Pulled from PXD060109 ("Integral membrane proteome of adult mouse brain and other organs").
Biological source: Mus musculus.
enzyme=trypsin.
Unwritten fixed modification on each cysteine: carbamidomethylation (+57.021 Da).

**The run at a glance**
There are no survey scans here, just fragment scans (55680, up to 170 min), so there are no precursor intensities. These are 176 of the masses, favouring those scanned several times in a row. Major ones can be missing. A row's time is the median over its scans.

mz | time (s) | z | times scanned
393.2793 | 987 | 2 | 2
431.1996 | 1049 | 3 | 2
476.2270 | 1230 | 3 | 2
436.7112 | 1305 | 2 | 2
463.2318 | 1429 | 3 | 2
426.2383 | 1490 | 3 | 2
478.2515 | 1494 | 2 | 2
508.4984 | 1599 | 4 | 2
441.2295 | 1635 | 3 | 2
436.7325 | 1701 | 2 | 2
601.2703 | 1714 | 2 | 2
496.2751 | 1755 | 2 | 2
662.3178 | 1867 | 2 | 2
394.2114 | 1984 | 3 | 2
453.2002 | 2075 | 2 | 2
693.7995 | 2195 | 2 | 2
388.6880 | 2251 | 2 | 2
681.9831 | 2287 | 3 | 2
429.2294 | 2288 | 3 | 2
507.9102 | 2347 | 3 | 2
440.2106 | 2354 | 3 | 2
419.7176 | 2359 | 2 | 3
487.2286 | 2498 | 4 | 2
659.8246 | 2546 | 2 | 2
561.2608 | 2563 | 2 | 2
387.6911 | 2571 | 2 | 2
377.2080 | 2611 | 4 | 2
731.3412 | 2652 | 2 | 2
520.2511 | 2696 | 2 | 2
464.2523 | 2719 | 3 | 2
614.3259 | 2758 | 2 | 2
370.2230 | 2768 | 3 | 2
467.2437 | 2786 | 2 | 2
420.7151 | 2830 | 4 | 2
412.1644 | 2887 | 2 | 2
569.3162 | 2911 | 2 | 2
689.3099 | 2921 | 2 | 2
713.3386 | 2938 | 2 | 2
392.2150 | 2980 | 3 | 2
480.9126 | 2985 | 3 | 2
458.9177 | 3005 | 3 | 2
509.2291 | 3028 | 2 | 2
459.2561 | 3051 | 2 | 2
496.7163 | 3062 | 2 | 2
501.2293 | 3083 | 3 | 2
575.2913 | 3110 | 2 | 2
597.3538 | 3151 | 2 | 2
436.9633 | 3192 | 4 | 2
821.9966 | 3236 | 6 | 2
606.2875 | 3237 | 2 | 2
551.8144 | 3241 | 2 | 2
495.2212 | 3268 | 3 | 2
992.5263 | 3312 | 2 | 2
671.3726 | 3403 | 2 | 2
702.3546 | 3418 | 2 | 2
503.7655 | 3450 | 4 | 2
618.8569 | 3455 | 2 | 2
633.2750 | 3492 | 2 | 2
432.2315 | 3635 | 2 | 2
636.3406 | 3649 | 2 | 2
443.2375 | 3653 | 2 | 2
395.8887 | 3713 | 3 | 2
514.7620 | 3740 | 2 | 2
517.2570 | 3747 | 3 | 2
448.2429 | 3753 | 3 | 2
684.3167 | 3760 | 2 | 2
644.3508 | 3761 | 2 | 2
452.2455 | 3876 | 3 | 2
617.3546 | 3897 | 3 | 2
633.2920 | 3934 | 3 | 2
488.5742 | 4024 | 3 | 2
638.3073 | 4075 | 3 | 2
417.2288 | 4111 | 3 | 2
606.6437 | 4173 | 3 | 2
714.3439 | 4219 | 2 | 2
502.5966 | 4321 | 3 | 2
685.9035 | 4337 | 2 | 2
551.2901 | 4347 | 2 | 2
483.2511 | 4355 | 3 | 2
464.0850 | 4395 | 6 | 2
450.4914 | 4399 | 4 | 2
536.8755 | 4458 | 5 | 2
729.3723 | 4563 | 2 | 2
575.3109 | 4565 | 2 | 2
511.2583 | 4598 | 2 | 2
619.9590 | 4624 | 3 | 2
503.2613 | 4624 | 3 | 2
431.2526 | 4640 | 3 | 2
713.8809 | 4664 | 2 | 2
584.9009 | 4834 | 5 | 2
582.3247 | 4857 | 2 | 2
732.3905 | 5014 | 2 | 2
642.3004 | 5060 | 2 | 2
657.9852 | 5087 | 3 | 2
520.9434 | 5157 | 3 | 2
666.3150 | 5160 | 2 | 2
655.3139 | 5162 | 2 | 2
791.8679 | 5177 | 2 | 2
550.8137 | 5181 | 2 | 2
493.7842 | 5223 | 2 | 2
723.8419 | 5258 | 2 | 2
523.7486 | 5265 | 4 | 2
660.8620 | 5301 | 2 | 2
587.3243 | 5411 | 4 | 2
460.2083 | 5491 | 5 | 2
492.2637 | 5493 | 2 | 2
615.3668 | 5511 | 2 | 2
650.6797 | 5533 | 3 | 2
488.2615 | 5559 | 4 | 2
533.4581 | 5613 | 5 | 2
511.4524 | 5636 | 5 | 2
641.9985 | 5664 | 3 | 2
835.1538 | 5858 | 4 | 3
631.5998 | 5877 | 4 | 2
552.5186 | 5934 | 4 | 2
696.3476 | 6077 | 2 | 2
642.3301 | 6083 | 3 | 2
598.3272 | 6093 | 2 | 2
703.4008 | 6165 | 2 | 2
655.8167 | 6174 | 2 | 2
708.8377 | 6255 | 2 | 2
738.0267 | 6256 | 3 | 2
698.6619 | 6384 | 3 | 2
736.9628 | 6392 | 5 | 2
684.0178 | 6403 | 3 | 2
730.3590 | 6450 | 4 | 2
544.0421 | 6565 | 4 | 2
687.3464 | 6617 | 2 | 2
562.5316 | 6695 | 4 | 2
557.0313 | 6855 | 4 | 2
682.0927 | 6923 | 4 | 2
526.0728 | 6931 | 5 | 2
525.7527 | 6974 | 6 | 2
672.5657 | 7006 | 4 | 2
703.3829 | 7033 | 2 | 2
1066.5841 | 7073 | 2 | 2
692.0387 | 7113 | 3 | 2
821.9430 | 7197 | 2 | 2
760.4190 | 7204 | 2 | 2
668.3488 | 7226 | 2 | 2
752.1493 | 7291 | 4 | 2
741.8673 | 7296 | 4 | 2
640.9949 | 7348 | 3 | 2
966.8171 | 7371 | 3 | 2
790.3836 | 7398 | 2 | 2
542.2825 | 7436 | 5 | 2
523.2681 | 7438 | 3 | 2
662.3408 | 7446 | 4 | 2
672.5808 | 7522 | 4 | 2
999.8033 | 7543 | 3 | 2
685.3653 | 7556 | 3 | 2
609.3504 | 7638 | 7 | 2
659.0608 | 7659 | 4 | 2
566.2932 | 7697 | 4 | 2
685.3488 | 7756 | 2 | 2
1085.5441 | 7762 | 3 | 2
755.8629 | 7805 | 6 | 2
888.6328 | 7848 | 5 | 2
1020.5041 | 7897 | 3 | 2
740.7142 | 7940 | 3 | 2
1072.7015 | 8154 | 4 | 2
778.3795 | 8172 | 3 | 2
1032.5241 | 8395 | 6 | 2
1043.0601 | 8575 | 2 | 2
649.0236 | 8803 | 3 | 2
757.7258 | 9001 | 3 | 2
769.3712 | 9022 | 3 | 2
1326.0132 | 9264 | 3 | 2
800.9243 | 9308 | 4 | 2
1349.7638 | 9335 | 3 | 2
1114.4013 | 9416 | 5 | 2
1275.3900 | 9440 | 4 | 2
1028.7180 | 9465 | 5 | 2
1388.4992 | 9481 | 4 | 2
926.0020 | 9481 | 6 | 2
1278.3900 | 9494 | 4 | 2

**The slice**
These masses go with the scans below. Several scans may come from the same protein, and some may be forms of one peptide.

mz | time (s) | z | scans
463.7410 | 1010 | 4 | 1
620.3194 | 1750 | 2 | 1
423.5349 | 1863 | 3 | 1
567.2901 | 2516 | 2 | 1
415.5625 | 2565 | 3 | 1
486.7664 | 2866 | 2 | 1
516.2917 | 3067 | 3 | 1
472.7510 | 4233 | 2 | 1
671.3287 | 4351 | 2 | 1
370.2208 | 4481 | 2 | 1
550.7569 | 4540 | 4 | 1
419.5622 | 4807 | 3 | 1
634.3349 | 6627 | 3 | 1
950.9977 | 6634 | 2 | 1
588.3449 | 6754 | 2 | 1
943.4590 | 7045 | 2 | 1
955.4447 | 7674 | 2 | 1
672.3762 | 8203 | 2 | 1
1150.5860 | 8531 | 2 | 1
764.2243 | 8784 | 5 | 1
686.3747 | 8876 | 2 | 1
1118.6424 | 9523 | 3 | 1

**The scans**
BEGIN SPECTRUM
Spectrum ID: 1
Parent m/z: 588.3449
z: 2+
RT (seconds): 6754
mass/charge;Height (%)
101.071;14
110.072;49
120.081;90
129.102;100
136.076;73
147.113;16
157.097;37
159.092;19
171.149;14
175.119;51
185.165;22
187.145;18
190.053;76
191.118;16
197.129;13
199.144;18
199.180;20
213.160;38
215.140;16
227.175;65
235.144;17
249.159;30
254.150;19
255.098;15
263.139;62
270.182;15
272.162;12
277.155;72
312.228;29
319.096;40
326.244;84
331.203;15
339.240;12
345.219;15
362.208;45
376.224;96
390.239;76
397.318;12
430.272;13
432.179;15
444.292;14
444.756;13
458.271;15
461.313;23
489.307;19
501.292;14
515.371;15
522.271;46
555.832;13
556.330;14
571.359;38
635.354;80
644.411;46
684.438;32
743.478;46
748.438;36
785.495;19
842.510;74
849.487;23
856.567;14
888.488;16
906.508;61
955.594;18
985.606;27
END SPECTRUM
Assigned peaks: 175.119 is y1 +R; 522.271 is y4 +TM[Oxidation]V; 635.354 is y5 +L; 748.438 is y6 +I; 849.487 is y7 +T; 906.508 is y8 +G; 157.097 is b2 +GV; 270.182 is b3 +L; 458.271 is y4-CH4SO; 571.359 is y5-CH4SO; 684.438 is y6-CH4SO; 842.510 is y8-CH4SO; 444.756 is y8-H2O++; 955.594 is y9-CH4SO; 501.292 is y9-H2O++; 129.102 is a2; 254.150 is int LGT-H2O; 272.162 is int LGT
Putative IDs:
- GVLGTILTM[Oxidation]VR | 99%
Source protein: Putative mitochondrial transporter UCP3 (Ucp3, P56501) (or a close relative)

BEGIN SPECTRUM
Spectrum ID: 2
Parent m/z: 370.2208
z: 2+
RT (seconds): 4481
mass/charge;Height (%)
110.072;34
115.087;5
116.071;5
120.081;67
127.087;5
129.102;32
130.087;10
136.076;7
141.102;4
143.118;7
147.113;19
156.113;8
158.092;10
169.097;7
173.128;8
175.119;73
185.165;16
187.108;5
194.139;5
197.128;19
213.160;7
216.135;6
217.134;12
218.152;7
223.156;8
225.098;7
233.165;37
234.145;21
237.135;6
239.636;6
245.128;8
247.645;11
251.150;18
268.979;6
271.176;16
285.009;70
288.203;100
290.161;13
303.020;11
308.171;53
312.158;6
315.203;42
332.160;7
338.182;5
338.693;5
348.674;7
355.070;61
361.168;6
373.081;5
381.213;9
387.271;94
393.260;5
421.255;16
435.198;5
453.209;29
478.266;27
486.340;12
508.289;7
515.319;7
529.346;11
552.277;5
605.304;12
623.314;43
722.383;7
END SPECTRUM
Assigned peaks: 147.113 is y1 +K; 218.152 is y2 +A; 315.203 is y3 +P; 515.319 is y5 +SL; 312.158 is b3 +[Gln->pyro-Glu]-QIS; 129.102 is y1-H2O; 130.087 is y1-NH3; 197.128 is a2
Putative IDs:
- [Gln->pyro-Glu]-QISLPAK | 90%
Source protein: Mitochondrial glutamate carrier 1 (Slc25a22, Q9D6M3)

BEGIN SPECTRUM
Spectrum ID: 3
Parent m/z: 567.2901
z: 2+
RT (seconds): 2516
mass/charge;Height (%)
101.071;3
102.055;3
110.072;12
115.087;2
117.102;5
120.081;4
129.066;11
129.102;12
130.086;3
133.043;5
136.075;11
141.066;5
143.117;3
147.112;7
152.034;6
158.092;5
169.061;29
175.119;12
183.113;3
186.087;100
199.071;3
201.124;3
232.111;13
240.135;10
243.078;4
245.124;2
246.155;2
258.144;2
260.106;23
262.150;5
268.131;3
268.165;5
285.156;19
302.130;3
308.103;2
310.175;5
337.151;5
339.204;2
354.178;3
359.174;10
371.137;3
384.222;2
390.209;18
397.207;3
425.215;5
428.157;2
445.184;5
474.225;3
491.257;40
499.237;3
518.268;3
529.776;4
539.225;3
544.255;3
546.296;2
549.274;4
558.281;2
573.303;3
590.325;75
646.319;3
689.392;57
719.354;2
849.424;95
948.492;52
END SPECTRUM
Assigned peaks: 175.119 is y1 +R; 262.150 is y2 +S; 390.209 is y4 +GA; 491.257 is y5 +T; 590.325 is y6 +V; 689.392 is y7 +V; 849.424 is y8 +C; 425.215 is y8++; 948.492 is y9 +V; 186.087 is b2 +GQ; 285.156 is b3 +V; 445.184 is b4 +C; 544.255 is b5 +V; 245.124 is y2-NH3; 474.225 is y5-NH3; 573.303 is y6-NH3; 529.776 is y10-H2O++; 169.061 is b2-NH3; 268.131 is b3-NH3; 428.157 is b4-NH3; 158.092 is a2; 558.281 is precursor-H2O++; 129.066 is int GA; 183.113 is int VT-H2O; 201.124 is int VT; 232.111 is int VC-CO; 240.135 is int VTG-H2O; 258.144 is int VTG; 260.106 is int VC; 359.174 is int VCV; 101.071 is immonium Q; 133.043 is immonium C(cam)
Putative IDs:
- GQVCVVTGASR | 99%
Source protein: Dehydrogenase/reductase SDR family member 1 (Dhrs1, Q99L04)

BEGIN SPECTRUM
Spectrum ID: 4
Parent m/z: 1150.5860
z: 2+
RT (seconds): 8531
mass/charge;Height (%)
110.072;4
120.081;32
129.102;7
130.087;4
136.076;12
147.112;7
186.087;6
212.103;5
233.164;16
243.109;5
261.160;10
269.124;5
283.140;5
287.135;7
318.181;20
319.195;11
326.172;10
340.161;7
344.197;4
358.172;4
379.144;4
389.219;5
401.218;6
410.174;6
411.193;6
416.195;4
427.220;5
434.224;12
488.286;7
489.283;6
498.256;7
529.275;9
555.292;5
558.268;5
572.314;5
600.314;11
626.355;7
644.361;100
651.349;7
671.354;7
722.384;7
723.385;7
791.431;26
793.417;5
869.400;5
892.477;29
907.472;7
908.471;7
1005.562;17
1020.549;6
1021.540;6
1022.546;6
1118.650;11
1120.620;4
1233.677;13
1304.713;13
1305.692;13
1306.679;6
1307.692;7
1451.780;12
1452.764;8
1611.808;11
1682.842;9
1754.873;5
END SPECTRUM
Assigned peaks: 147.112 is y1 +K; 319.195 is y3 +TA; 434.224 is y4 +D; 644.361 is y6 +PL; 791.431 is y7 +F; 892.477 is y8 +T; 1005.562 is y9 +L; 1118.650 is y10 +L; 1233.677 is y11 +D; 1304.713 is y12 +A; 1451.780 is y13 +F; 1611.808 is y14 +C; 1682.842 is y15 +A; 261.160 is b2 +FL; 318.181 is b3 +G; 389.219 is b4 +A; 129.102 is y1-H2O; 130.087 is y1-NH3; 626.355 is y6-H2O; 529.275 is b6-H2O; 600.314 is b7-H2O; 671.354 is b8-H2O; 233.164 is a2; 186.087 is int GAG; 287.135 is int GAGT; 326.172 is int PLD; 379.144 is int ACF; 427.220 is int PLDT; 498.256 is int PLDTA; 120.081 is immonium F
Putative IDs:
- FLGAGTAACFADLLTFPLDTAK | 99%
Source protein: Putative mitochondrial transporter UCP3 (Ucp3, P56501)

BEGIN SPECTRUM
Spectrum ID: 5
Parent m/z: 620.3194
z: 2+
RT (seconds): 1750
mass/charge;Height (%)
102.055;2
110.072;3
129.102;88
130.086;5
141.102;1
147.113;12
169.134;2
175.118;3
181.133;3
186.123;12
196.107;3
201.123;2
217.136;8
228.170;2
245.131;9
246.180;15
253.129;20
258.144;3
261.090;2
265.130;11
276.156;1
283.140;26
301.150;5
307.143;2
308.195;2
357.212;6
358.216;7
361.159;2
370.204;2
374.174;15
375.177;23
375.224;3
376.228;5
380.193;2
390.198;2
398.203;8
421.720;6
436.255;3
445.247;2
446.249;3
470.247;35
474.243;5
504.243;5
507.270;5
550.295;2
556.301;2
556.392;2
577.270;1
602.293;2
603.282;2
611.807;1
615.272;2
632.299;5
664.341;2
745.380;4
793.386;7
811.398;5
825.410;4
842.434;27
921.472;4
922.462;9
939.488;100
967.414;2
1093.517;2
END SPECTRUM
Assigned peaks: 147.113 is y1 +K; 276.156 is y2 +E; 390.198 is y3 +N; 504.243 is y4 +N; 632.299 is y5 +Q; 745.380 is y6 +L; 842.434 is y7 +P; 421.720 is y7++; 939.488 is y8 +P; 470.247 is y8++; 301.150 is b3 +[Formyl]-SGK; 398.203 is b4 +P; 1093.517 is b10; 129.102 is y1-H2O; 130.086 is y1-NH3; 258.144 is y2-H2O; 615.272 is y5-NH3; 825.410 is y7-NH3; 921.472 is y8-H2O; 922.462 is y8-NH3; 283.140 is b3-H2O; 380.193 is b4-H2O; 611.807 is precursor-NH3++; 186.123 is int GK; 308.195 is int PPL; 436.255 is int PPLQ; 550.295 is int PPLQN; 664.341 is int PPLQNN; 102.055 is immonium E
Putative IDs:
- [Formyl]-SGKPPLQNNEK | 70%
- S[Formyl]GKPPLQNNEK | 10%
- SGK[Formyl]PPLQNNEK | 5%
Positional isomers that this scan does not fully resolve.
Source protein: ATP-binding cassette sub-family D member 3 (Abcd3, P55096)

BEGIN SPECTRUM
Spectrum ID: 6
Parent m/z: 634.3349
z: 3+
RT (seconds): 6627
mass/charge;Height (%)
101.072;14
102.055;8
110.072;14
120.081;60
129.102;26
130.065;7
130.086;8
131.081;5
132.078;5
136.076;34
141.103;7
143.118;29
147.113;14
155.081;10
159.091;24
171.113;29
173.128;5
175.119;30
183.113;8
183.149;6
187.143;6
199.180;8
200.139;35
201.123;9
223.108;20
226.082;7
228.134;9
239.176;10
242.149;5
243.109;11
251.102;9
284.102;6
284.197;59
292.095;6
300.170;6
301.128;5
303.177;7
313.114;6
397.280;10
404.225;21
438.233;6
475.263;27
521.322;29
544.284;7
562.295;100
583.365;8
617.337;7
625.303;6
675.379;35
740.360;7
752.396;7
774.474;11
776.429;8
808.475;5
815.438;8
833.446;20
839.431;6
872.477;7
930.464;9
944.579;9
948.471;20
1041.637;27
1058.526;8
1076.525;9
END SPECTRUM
Assigned peaks: 175.119 is y1 +R; 303.177 is y2 +Q; 404.225 is y3 +T; 475.263 is y4 +A; 562.295 is y5 +S; 675.379 is y6 +L; 776.429 is y7 +T; 833.446 is y8 +G; 948.471 is y9 +D; 1076.525 is y10 +Q; 171.113 is b2 +GL; 284.197 is b3 +L; 397.280 is b4 +L; 583.365 is b5 +W; 544.284 is y5-H2O; 815.438 is y8-H2O; 930.464 is y9-H2O; 1058.526 is y10-H2O; 143.118 is a2; 173.128 is int LS-CO; 183.113 is int LS-H2O; 201.123 is int LS; 243.109 is int NQ; 300.170 is int LW; 301.128 is int WN; 101.072 is immonium Q; 159.091 is immonium W
Putative IDs:
- GLLLWNQQDGTLSATQR | 99%
Source protein: ER membrane protein complex subunit 10 (Emc10, Q3TAS6)

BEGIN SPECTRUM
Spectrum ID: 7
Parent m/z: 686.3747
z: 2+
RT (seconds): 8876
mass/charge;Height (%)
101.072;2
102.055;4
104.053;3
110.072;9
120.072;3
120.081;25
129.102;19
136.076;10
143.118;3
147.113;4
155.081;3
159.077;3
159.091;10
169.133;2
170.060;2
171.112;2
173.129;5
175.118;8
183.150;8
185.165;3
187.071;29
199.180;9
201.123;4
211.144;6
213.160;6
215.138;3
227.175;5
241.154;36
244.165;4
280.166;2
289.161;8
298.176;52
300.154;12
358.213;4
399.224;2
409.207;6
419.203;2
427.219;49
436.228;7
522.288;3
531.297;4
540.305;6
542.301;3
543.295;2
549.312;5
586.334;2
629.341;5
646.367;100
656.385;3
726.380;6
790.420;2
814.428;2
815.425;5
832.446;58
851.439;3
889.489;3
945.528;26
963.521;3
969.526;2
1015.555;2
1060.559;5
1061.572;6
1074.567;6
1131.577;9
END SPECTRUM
Assigned peaks: 175.118 is y1 +R; 289.161 is y3 +GG; 436.228 is y4 +F; 549.312 is y5 +L; 646.367 is y6 +P; 832.446 is y7 +W; 945.528 is y8 +L; 1074.567 is y9 +E; 241.154 is b2 +[Formyl]-VL; 298.176 is b3 +G; 427.219 is b4 +E; 540.305 is b5 +L; 726.380 is b6 +W; 419.203 is y4-NH3; 629.341 is y6-NH3; 815.425 is y7-NH3; 280.166 is b3-H2O; 409.207 is b4-H2O; 522.288 is b5-H2O; 213.160 is a2; 399.224 is a4; 143.118 is int LG-CO; 159.077 is int GE-CO; 171.112 is int LG; 183.150 is int PL-CO; 187.071 is int GE; 211.144 is int PL; 300.154 is int LGE; 358.213 is int PLF; 102.055 is immonium E; 120.081 is immonium F; 159.091 is immonium W
Putative IDs:
- [Formyl]-VLGELWPLFGGR | 85%
Source protein: ATP-binding cassette sub-family D member 3 (Abcd3, P55096)

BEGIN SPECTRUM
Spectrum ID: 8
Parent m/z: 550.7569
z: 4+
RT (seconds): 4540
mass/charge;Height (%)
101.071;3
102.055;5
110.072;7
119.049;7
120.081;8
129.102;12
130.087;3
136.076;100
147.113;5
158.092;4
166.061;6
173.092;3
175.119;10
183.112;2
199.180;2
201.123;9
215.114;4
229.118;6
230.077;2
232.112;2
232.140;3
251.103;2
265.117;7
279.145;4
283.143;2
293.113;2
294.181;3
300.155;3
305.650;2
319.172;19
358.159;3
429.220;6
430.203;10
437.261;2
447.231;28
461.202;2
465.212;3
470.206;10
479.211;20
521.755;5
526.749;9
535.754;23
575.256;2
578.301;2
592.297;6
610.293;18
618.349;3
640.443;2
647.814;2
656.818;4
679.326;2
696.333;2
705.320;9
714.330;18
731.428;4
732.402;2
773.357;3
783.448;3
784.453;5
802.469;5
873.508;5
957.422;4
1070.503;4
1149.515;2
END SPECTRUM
Assigned peaks: 175.119 is y1 +R; 232.140 is y2 +G; 319.172 is y3 +S; 447.231 is y4 +Q; 610.293 is y5 +Y; 305.650 is y5++; 773.357 is y6 +Y; 166.061 is b1 +[Formyl]-H; 279.145 is b2 +L; 957.422 is b8; 479.211 is b8++; 1070.503 is b9 +L; 535.754 is b9++; 592.297 is b10++ +L; 656.818 is b11++ +E; 714.330 is b12++ +D; 158.092 is y1-NH3; 215.114 is y2-NH3; 429.220 is y4-H2O; 430.203 is y4-NH3; 470.206 is b8-H2O++; 526.749 is b9-H2O++; 647.814 is b11-H2O++; 705.320 is b12-H2O++; 358.159 is int LED; 101.071 is immonium Q; 102.055 is immonium E; 110.072 is immonium H; 136.076 is immonium Y
Putative IDs:
- [Formyl]-HLHSTHSELLEDYYQSGR | 85%
Source protein: ATP-binding cassette sub-family D member 3 (Abcd3, P55096)

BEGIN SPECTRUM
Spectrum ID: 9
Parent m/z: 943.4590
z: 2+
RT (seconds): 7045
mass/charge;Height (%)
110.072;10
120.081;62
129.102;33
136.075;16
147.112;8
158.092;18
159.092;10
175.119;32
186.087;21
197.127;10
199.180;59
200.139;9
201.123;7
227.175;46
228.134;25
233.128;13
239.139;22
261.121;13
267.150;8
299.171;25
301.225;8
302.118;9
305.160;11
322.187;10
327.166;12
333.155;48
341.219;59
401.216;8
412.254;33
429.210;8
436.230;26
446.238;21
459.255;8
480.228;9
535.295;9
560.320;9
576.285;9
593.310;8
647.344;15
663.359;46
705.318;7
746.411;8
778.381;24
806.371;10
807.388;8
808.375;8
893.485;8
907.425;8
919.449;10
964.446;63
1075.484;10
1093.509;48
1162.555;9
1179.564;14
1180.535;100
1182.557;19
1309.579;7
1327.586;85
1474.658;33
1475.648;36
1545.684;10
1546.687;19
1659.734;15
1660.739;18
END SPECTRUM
Assigned peaks: 175.119 is y1 +R; 322.187 is y2 +F; 436.230 is y3 +N; 535.295 is y4 +V; 663.359 is y5 +Q; 778.381 is y6 +D; 907.425 is y7 +E; 964.446 is y8 +G; 1180.535 is y10 +SE; 1327.586 is y11 +F; 1474.658 is y12 +F; 1545.684 is y13 +A; 1659.734 is y14 +N; 227.175 is b2 +II; 341.219 is b3 +N; 412.254 is b4 +A; 158.092 is y1-NH3; 305.160 is y2-NH3; 1075.484 is y9-H2O; 1309.579 is y11-H2O; 199.180 is a2; 186.087 is int NA; 200.139 is int IN-CO; 228.134 is int IN; 299.171 is int INA; 333.155 is int NAF; 446.238 is int INAF; 120.081 is immonium F; 1660.739 is y14 iso1
Putative IDs:
- IINAFFSEGEDQVNFR | 99%
Source protein: Calcineurin B homologous protein 1 (Chp1, P61022)

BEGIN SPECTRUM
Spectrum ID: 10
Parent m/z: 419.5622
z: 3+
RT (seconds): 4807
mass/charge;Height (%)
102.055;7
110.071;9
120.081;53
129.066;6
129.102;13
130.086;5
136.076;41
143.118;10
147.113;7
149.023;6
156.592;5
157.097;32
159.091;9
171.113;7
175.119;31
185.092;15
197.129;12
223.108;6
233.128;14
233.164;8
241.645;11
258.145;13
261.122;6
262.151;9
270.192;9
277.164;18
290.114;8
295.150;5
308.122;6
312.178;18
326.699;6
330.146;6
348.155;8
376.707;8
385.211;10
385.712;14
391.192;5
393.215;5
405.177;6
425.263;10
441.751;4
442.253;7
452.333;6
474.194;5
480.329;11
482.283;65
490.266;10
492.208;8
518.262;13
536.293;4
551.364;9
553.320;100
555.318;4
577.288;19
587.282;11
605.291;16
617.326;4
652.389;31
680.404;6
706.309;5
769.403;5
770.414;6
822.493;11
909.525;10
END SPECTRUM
Assigned peaks: 175.119 is y1 +R; 312.178 is y2 +H; 156.592 is y2++; 425.263 is y3 +L; 482.283 is y4 +G; 241.645 is y4++; 553.320 is y5 +A; 277.164 is y5++; 652.389 is y6 +V; 326.699 is y6++; 822.493 is y8 +GL; 909.525 is y9 +S; 185.092 is b2 +SP; 348.155 is b3 +Y; 492.208 is b5 +SG; 605.291 is b6 +L; 295.150 is y2-NH3; 536.293 is y5-NH3; 330.146 is b3-H2O; 474.194 is b5-H2O; 587.282 is b6-H2O; 157.097 is a2; 129.066 is int AG; 143.118 is int GL-CO; 171.113 is int GL; 233.128 is int PY-CO; 258.145 is int SGL; 261.122 is int PY; 290.114 is int YSG-H2O; 308.122 is int YSG; 405.177 is int PYSG; 518.262 is int PYSGL; 617.326 is int PYSGLV; 110.071 is immonium H; 136.076 is immonium Y
Putative IDs:
- SPYSGLVAGLHR | 99%
Source protein: Putative mitochondrial transporter UCP3 (Ucp3, P56501)

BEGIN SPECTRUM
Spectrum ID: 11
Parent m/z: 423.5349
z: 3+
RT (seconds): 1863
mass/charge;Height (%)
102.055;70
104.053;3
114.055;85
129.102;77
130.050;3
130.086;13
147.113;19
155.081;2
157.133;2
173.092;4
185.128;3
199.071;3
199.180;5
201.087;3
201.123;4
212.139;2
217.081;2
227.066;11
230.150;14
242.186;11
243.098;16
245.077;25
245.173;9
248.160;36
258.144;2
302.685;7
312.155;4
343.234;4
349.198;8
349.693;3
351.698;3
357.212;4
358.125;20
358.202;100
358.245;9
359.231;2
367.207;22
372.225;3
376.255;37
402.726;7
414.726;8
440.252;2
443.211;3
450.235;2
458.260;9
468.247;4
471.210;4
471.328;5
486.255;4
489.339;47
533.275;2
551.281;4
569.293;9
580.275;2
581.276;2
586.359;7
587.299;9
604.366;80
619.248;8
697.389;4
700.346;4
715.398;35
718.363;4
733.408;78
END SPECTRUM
Assigned peaks: none made
Putative IDs: unassigned

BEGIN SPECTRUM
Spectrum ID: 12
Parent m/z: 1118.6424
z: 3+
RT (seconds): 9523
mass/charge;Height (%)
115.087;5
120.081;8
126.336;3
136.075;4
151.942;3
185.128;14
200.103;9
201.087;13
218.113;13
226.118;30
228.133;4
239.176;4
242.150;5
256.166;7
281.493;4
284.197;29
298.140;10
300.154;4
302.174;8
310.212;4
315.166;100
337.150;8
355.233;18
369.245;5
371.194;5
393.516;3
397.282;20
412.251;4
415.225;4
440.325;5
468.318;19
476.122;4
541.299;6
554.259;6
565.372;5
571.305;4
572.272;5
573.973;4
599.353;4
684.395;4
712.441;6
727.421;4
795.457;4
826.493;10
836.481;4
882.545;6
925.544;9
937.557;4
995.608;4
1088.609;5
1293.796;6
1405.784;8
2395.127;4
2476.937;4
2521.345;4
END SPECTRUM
Assigned peaks: 218.113 is y2 +QA; 315.166 is y3 +P; 572.272 is y5 +QE; 185.128 is b2 +AL; 284.197 is b3 +V; 397.282 is b4 +I; 468.318 is b5 +A; 565.372 is b6 +P; 882.545 is b9 +LFG; 1293.796 is b13; 200.103 is y2-H2O; 201.087 is y2-NH3; 298.140 is y3-NH3; 554.259 is y5-H2O; 440.325 is a5; 226.118 is int PQ; 228.133 is int QV; 242.150 is int LQ; 355.233 is int LLQ; 371.194 is int LQE; 599.353 is int PLFGIA; 120.081 is immonium F; 136.075 is immonium Y
Putative IDs:
- ALVIAPLFGIAQVVYFLGIAESLLGLLQEPQA | 90%
Source protein: Mitochondrial glutamate carrier 1 (Slc25a22, Q9D6M3)

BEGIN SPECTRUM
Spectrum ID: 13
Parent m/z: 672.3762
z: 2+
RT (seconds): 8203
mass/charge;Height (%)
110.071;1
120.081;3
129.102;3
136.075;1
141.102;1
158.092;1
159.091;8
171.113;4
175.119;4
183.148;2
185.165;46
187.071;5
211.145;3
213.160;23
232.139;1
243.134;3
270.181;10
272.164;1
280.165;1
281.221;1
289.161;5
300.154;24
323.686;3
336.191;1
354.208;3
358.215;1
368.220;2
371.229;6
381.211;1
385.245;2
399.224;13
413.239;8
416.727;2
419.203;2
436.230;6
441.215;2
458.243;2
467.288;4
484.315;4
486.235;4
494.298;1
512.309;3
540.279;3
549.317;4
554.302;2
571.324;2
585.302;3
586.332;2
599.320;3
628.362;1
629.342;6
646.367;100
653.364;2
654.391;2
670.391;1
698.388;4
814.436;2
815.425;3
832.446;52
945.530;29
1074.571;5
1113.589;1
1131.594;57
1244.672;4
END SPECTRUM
Against scan 7, the neutral mass is about 28.00 Da lighter. Shared peaks include that scan's y1, y3, y4, y5, y6, y7, y8 and y9. Shifted by that mass: scan 7's b2 to 213.160, b3 to 270.181, b4 to 399.224, b5 to 512.309, b6 to 698.388.
Assigned peaks: 175.119 is y1 +R; 232.139 is y2 +G; 289.161 is y3 +G; 436.230 is y4 +F; 549.317 is y5 +L; 646.367 is y6 +P; 323.686 is y6++; 832.446 is y7 +W; 416.727 is y7++; 945.530 is y8 +L; 1074.571 is y9 +E; 1131.594 is y10 +G; 1244.672 is y11 +L; 213.160 is b2 +VL; 270.181 is b3 +G; 399.224 is b4 +E; 512.309 is b5 +L; 698.388 is b6 +W; 158.092 is y1-NH3; 419.203 is y4-NH3; 629.342 is y6-NH3; 815.425 is y7-NH3; 1113.589 is y10-H2O; 381.211 is b4-H2O; 494.298 is b5-H2O; 185.165 is a2; 371.229 is a4; 484.315 is a5; 670.391 is a6; 171.113 is int LG; 183.148 is int PL-CO; 187.071 is int GE; 211.145 is int PL; 243.134 is int EL; 300.154 is int LGE; 358.215 is int PLF; 413.239 is int LGEL; 486.235 is int GELW; 120.081 is immonium F; 159.091 is immonium W
Putative IDs:
- VLGELWPLFGGR | 99%
Source protein: ATP-binding cassette sub-family D member 3 (Abcd3, P55096)

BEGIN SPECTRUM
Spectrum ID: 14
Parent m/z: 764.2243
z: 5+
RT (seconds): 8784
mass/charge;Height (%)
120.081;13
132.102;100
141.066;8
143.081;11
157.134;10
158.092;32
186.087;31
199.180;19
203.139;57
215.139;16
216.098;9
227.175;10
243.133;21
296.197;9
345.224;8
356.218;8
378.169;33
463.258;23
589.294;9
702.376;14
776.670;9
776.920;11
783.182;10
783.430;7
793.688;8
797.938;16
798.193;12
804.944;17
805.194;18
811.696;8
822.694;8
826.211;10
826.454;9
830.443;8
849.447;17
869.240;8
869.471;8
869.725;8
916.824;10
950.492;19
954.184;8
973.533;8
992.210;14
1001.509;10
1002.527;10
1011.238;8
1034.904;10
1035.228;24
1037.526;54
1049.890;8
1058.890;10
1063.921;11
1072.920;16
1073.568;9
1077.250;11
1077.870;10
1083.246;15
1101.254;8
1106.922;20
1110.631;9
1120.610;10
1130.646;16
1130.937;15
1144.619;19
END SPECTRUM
Assigned peaks: none made
Putative IDs: not identified

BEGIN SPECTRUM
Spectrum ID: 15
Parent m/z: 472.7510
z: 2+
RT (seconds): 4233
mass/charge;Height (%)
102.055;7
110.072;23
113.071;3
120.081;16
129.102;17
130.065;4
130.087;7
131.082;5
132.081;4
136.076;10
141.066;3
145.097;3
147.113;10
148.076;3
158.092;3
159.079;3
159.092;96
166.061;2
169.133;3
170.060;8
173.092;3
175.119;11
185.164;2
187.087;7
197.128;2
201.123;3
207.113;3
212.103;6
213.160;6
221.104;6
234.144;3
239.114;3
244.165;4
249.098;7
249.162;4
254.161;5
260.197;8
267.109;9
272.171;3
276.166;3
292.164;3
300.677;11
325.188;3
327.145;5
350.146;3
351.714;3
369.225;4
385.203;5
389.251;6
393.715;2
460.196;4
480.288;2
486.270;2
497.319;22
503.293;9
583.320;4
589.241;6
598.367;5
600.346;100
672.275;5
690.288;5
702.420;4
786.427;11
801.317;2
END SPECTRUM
Assigned peaks: 175.119 is y1 +R; 276.166 is y2 +T; 389.251 is y3 +I; 503.293 is y4 +N; 600.346 is y5 +P; 300.677 is y5++; 786.427 is y6 +W; 393.715 is y6++; 159.079 is b2 +GT; 158.092 is y1-NH3; 486.270 is y4-NH3; 583.320 is y5-NH3; 292.164 is y5-NH3++; 385.203 is y6-NH3++; 141.066 is b2-H2O; 327.145 is b3-H2O; 131.082 is a2; 212.103 is int PN; 325.188 is int PNI; 159.092 is immonium W
Putative IDs:
- GTWPNITR | 99%
Source protein: Putative mitochondrial transporter UCP3 (Ucp3, P56501)

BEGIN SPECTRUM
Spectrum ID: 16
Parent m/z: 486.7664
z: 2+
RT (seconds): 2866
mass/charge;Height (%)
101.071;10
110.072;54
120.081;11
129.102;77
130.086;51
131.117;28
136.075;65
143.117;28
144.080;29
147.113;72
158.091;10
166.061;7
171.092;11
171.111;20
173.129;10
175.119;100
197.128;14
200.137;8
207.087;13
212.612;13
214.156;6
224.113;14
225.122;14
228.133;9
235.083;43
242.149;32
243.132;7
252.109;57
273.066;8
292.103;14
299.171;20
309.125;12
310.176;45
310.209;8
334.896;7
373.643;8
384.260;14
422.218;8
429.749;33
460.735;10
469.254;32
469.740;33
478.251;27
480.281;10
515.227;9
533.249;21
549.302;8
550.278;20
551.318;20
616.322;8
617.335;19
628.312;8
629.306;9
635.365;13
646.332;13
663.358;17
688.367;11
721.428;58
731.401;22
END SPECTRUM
Assigned peaks: 147.113 is y1 +K; 310.176 is y2 +Y; 480.281 is y4 +GL; 551.318 is y5 +A; 721.428 is y7 +GI; 429.749 is y8++ +H; 252.109 is b2 +NH; 309.125 is b3 +G; 422.218 is b4 +I; 550.278 is b6 +AG; 663.358 is b7 +L; 129.102 is y1-H2O; 130.086 is y1-NH3; 235.083 is b2-NH3; 292.103 is b3-NH3; 533.249 is b6-NH3; 646.332 is b7-NH3; 224.113 is a2; 635.365 is a7; 478.251 is precursor-NH3++; 143.117 is int GI-CO; 171.111 is int GI; 242.149 is int GIA; 299.171 is int GIAG; 110.072 is immonium H; 136.075 is immonium Y
Putative IDs:
- NHGIAGLYK | 99%
Source protein: Mitochondrial glutamate carrier 1 (Slc25a22, Q9D6M3)

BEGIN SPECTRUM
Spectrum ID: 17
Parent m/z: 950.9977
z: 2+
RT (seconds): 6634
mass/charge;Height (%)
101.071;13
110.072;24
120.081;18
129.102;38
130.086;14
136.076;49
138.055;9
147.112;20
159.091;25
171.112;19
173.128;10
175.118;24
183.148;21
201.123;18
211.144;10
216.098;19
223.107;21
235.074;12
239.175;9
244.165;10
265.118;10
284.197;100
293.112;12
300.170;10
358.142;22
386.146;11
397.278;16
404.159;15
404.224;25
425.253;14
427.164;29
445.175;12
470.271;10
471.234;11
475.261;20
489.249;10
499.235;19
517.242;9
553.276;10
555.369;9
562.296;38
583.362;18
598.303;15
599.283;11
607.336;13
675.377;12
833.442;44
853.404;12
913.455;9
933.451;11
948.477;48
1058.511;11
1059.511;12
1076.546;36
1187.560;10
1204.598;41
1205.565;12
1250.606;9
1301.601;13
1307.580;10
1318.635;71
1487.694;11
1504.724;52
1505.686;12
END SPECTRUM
Same neutral mass as scan 6, in a different charge state and at about the same time. Shared peaks include scan 6's y1, y3, y4, y5, y6, y8, y9 and y10.
Assigned peaks: 175.118 is y1 +R; 404.224 is y3 +TQ; 475.261 is y4 +A; 562.296 is y5 +S; 675.377 is y6 +L; 833.442 is y8 +GT; 948.477 is y9 +D; 1076.546 is y10 +Q; 1204.598 is y11 +Q; 1318.635 is y12 +N; 1504.724 is y13 +W; 171.112 is b2 +GL; 284.197 is b3 +L; 397.278 is b4 +L; 583.362 is b5 +W; 1058.511 is y10-H2O; 1059.511 is y10-NH3; 1187.560 is y11-NH3; 1301.601 is y12-NH3; 1487.694 is y13-NH3; 555.369 is a5; 173.128 is int LS-CO; 201.123 is int LS; 300.170 is int LW; 101.071 is immonium Q; 159.091 is immonium W
Putative IDs:
- GLLLWNQQDGTLSATQR | 99%
Source protein: ER membrane protein complex subunit 10 (Emc10, Q3TAS6)

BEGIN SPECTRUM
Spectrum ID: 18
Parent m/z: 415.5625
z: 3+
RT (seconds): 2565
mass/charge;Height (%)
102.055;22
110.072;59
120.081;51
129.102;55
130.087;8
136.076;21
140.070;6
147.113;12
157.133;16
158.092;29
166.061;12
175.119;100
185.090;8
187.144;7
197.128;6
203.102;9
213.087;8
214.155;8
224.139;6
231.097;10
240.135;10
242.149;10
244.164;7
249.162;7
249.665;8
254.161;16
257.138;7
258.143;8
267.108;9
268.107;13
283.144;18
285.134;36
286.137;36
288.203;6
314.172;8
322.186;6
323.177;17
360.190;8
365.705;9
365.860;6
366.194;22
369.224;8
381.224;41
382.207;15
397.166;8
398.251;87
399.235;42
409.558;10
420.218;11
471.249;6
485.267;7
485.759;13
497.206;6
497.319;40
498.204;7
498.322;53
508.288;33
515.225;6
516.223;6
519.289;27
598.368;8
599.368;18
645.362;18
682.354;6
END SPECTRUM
Assigned peaks: 175.119 is y1 +R; 322.186 is y2 +F; 508.288 is y4 +SV; 323.177 is y5++ +H; 258.143 is b2 +EK; 158.092 is y1-NH3; 314.172 is y5-H2O++; 485.267 is y8-H2O++; 485.759 is y8-NH3++; 240.135 is b2-H2O; 185.090 is b3-NH3++; 102.055 is a1; 409.558 is precursor-H2O+++; 110.072 is immonium H; 120.081 is immonium F
Putative IDs:
- EKQTIHSVFR | 98%
Source protein: ATP-binding cassette sub-family D member 3 (Abcd3, P55096)

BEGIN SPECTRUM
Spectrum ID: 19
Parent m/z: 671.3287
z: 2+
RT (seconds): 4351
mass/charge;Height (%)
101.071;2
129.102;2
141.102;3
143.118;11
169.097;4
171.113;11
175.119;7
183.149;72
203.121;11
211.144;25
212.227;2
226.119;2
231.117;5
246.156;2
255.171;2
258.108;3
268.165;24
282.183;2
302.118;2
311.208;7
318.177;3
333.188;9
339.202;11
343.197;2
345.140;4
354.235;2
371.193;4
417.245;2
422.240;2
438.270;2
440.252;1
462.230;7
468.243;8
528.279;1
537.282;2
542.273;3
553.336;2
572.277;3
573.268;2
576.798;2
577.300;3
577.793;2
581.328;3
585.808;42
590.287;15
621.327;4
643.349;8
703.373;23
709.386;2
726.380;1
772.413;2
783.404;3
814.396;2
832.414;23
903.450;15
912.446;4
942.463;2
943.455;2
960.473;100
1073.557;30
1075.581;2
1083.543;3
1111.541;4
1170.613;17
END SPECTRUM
Assigned peaks: 528.279 is y4; 726.380 is y6 +PT; 783.404 is y7 +G; 912.446 is y8 +E; 1111.541 is y10 +AQ; 231.117 is b2 +MV; 129.102 is y1-H2O; 203.121 is a2; 101.071 is immonium Q
Putative IDs:
- MVAQEGPTAFYK | 90%
Source protein: Putative mitochondrial transporter UCP3 (Ucp3, P56501)
Another precursor seems to contribute: VAPLGAELQESAR [z=2] - 171.113 is b2; 175.119 is y1; 246.156 is y2; 268.165 is b3; 333.188 is y3; 438.270 is b5; 462.230 is y4; 590.287 is y5; 703.373 is y6; 832.414 is y7; 903.450 is y8; 960.473 is y9; 1073.557 is y10; 1170.613 is y11

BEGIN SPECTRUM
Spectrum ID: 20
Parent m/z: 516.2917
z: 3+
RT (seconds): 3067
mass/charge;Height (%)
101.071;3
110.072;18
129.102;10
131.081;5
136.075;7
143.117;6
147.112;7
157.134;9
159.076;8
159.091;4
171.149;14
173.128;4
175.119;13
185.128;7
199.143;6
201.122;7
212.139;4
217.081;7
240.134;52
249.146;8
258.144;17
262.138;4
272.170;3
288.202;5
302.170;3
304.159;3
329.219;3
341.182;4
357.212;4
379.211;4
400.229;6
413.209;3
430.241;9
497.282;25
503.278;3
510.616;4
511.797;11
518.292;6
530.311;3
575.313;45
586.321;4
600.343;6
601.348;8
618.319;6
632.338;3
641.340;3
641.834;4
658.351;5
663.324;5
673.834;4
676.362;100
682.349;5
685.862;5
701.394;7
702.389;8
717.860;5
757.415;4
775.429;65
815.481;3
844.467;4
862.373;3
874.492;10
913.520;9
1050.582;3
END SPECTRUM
Assigned peaks: none made
Putative IDs: not identified
Part of the spectrum fits: GTVVTGTLER [z=2] - 159.076 is b2; 175.119 is y1; 258.144 is b3; 304.159 is y2; 357.212 is b4; 518.292 is y4; 575.313 is y5; 676.362 is y6; 775.429 is y7

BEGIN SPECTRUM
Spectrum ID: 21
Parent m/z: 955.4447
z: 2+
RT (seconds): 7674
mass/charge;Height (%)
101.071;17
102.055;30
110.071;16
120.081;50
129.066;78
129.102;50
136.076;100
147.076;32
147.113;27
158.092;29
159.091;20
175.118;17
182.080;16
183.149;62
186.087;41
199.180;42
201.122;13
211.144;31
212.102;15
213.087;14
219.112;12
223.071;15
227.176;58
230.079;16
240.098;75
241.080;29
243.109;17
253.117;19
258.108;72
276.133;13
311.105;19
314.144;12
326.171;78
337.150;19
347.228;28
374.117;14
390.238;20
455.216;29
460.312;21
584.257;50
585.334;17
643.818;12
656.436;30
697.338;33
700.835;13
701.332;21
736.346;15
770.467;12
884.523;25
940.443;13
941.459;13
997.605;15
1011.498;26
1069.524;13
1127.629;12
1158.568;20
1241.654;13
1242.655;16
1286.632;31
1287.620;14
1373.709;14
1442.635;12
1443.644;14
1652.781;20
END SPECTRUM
Assigned peaks: none made
Putative IDs: unknown
Part of the spectrum fits: ILYM[Oxidation]MDEINNPVLTVK [z=2] - 147.113 is y1; 227.176 is b2; 347.228 is y3; 390.238 is b3; 460.312 is y4; 656.436 is y6; 884.523 is y8; 997.605 is y9

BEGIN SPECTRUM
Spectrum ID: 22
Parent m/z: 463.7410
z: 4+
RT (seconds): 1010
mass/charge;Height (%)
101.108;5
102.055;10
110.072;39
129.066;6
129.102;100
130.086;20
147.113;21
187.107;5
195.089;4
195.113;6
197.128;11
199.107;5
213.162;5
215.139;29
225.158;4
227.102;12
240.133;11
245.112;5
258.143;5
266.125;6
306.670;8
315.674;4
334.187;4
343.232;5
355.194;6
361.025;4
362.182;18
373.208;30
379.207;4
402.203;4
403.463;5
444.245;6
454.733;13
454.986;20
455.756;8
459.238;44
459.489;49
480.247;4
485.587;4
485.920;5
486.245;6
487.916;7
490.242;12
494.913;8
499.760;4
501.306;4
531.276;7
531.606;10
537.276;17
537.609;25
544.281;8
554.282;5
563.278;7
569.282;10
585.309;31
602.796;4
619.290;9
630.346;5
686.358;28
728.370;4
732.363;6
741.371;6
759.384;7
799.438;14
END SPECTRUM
Assigned peaks: 147.113 is y1 +K; 373.208 is y3 +PE; 187.107 is y3++; 501.306 is y4 +K; 630.346 is y5 +E; 315.674 is y5++; 759.384 is y6 +E; 444.245 is y7++ +K; 544.281 is y9++ +AE; 537.276 is y13+++; 569.282 is b14+++; 129.102 is y1-H2O; 130.086 is y1-NH3; 258.143 is y2-H2O; 355.194 is y3-H2O; 306.670 is y5-H2O++; 741.371 is y6-H2O; 499.760 is y8-H2O++; 728.370 is y12-NH3++; 362.182 is b3-H2O; 490.242 is b4-H2O; 619.290 is b5-H2O; 602.796 is b10-H2O++; 102.055 is a1; 215.139 is a2; 459.238 is precursor-H2O++++; 459.489 is precursor-NH3++++; 199.107 is int PE-CO; 227.102 is int PE; 266.125 is int HQ; 379.207 is int IHQ; 101.108 is immonium K; 110.072 is immonium H; 537.609 is y13+++ iso1
Putative IDs:
- EIHQEKAEKEEKPEK | 99%
Source protein: Triadin (Trdn, E9Q9K5)

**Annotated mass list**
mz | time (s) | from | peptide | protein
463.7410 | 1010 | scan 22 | EIHQEKAEKEEKPEK | Trdn
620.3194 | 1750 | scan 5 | [Formyl]-SGKPPLQNNEK (site uncertain) | Abcd3
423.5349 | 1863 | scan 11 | not assigned | -
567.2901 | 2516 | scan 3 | GQVCVVTGASR | Dhrs1
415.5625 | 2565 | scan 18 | EKQTIHSVFR | Abcd3
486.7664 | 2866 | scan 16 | NHGIAGLYK | Slc25a22
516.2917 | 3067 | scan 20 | not assigned | -
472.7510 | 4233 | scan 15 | GTWPNITR | Ucp3
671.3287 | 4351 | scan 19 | MVAQEGPTAFYK | Ucp3
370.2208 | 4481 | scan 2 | [Gln->pyro-Glu]-QISLPAK | Slc25a22
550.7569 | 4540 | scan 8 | [Formyl]-HLHSTHSELLEDYYQSGR | Abcd3
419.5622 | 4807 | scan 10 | SPYSGLVAGLHR | Ucp3
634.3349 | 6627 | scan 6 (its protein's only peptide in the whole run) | GLLLWNQQDGTLSATQR | Emc10 (rests on one peptide)
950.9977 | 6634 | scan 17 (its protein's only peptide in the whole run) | GLLLWNQQDGTLSATQR | Emc10 (rests on one peptide)
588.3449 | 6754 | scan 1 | GVLGTILTM[Oxidation]VR | Ucp3 (or a close relative)
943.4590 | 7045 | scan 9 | IINAFFSEGEDQVNFR | Chp1
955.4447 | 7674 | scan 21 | not assigned | -
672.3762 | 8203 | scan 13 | VLGELWPLFGGR | Abcd3
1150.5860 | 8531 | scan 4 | FLGAGTAACFADLLTFPLDTAK | Ucp3
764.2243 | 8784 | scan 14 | not assigned | -
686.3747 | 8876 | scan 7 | [Formyl]-VLGELWPLFGGR | Abcd3
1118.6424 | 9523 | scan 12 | ALVIAPLFGIAQVVYFLGIAESLLGLLQEPQA | Slc25a22

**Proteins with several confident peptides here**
- Scans 1, 4, 10, 15 and 19: 5 peptides of Putative mitochondrial transporter UCP3 (Ucp3, P56501). These scans cover residues 17-38, 57-67, 73-84, 177-184 and 259-270 of its 308 residues. 1 of the peptides could also come from a close relative.
- Scans 2, 12 and 16: 3 peptides of Mitochondrial glutamate carrier 1 (Slc25a22, Q9D6M3). These scans cover residues 5-11, 180-188 and 292-323 of its 323 residues.
- Scans 5, 7, 8, 13 and 18: 4 peptides of ATP-binding cassette sub-family D member 3 (Abcd3, P55096). These scans cover residues 40-50, 288-297, 345-362 and 485-496 of its 659 residues.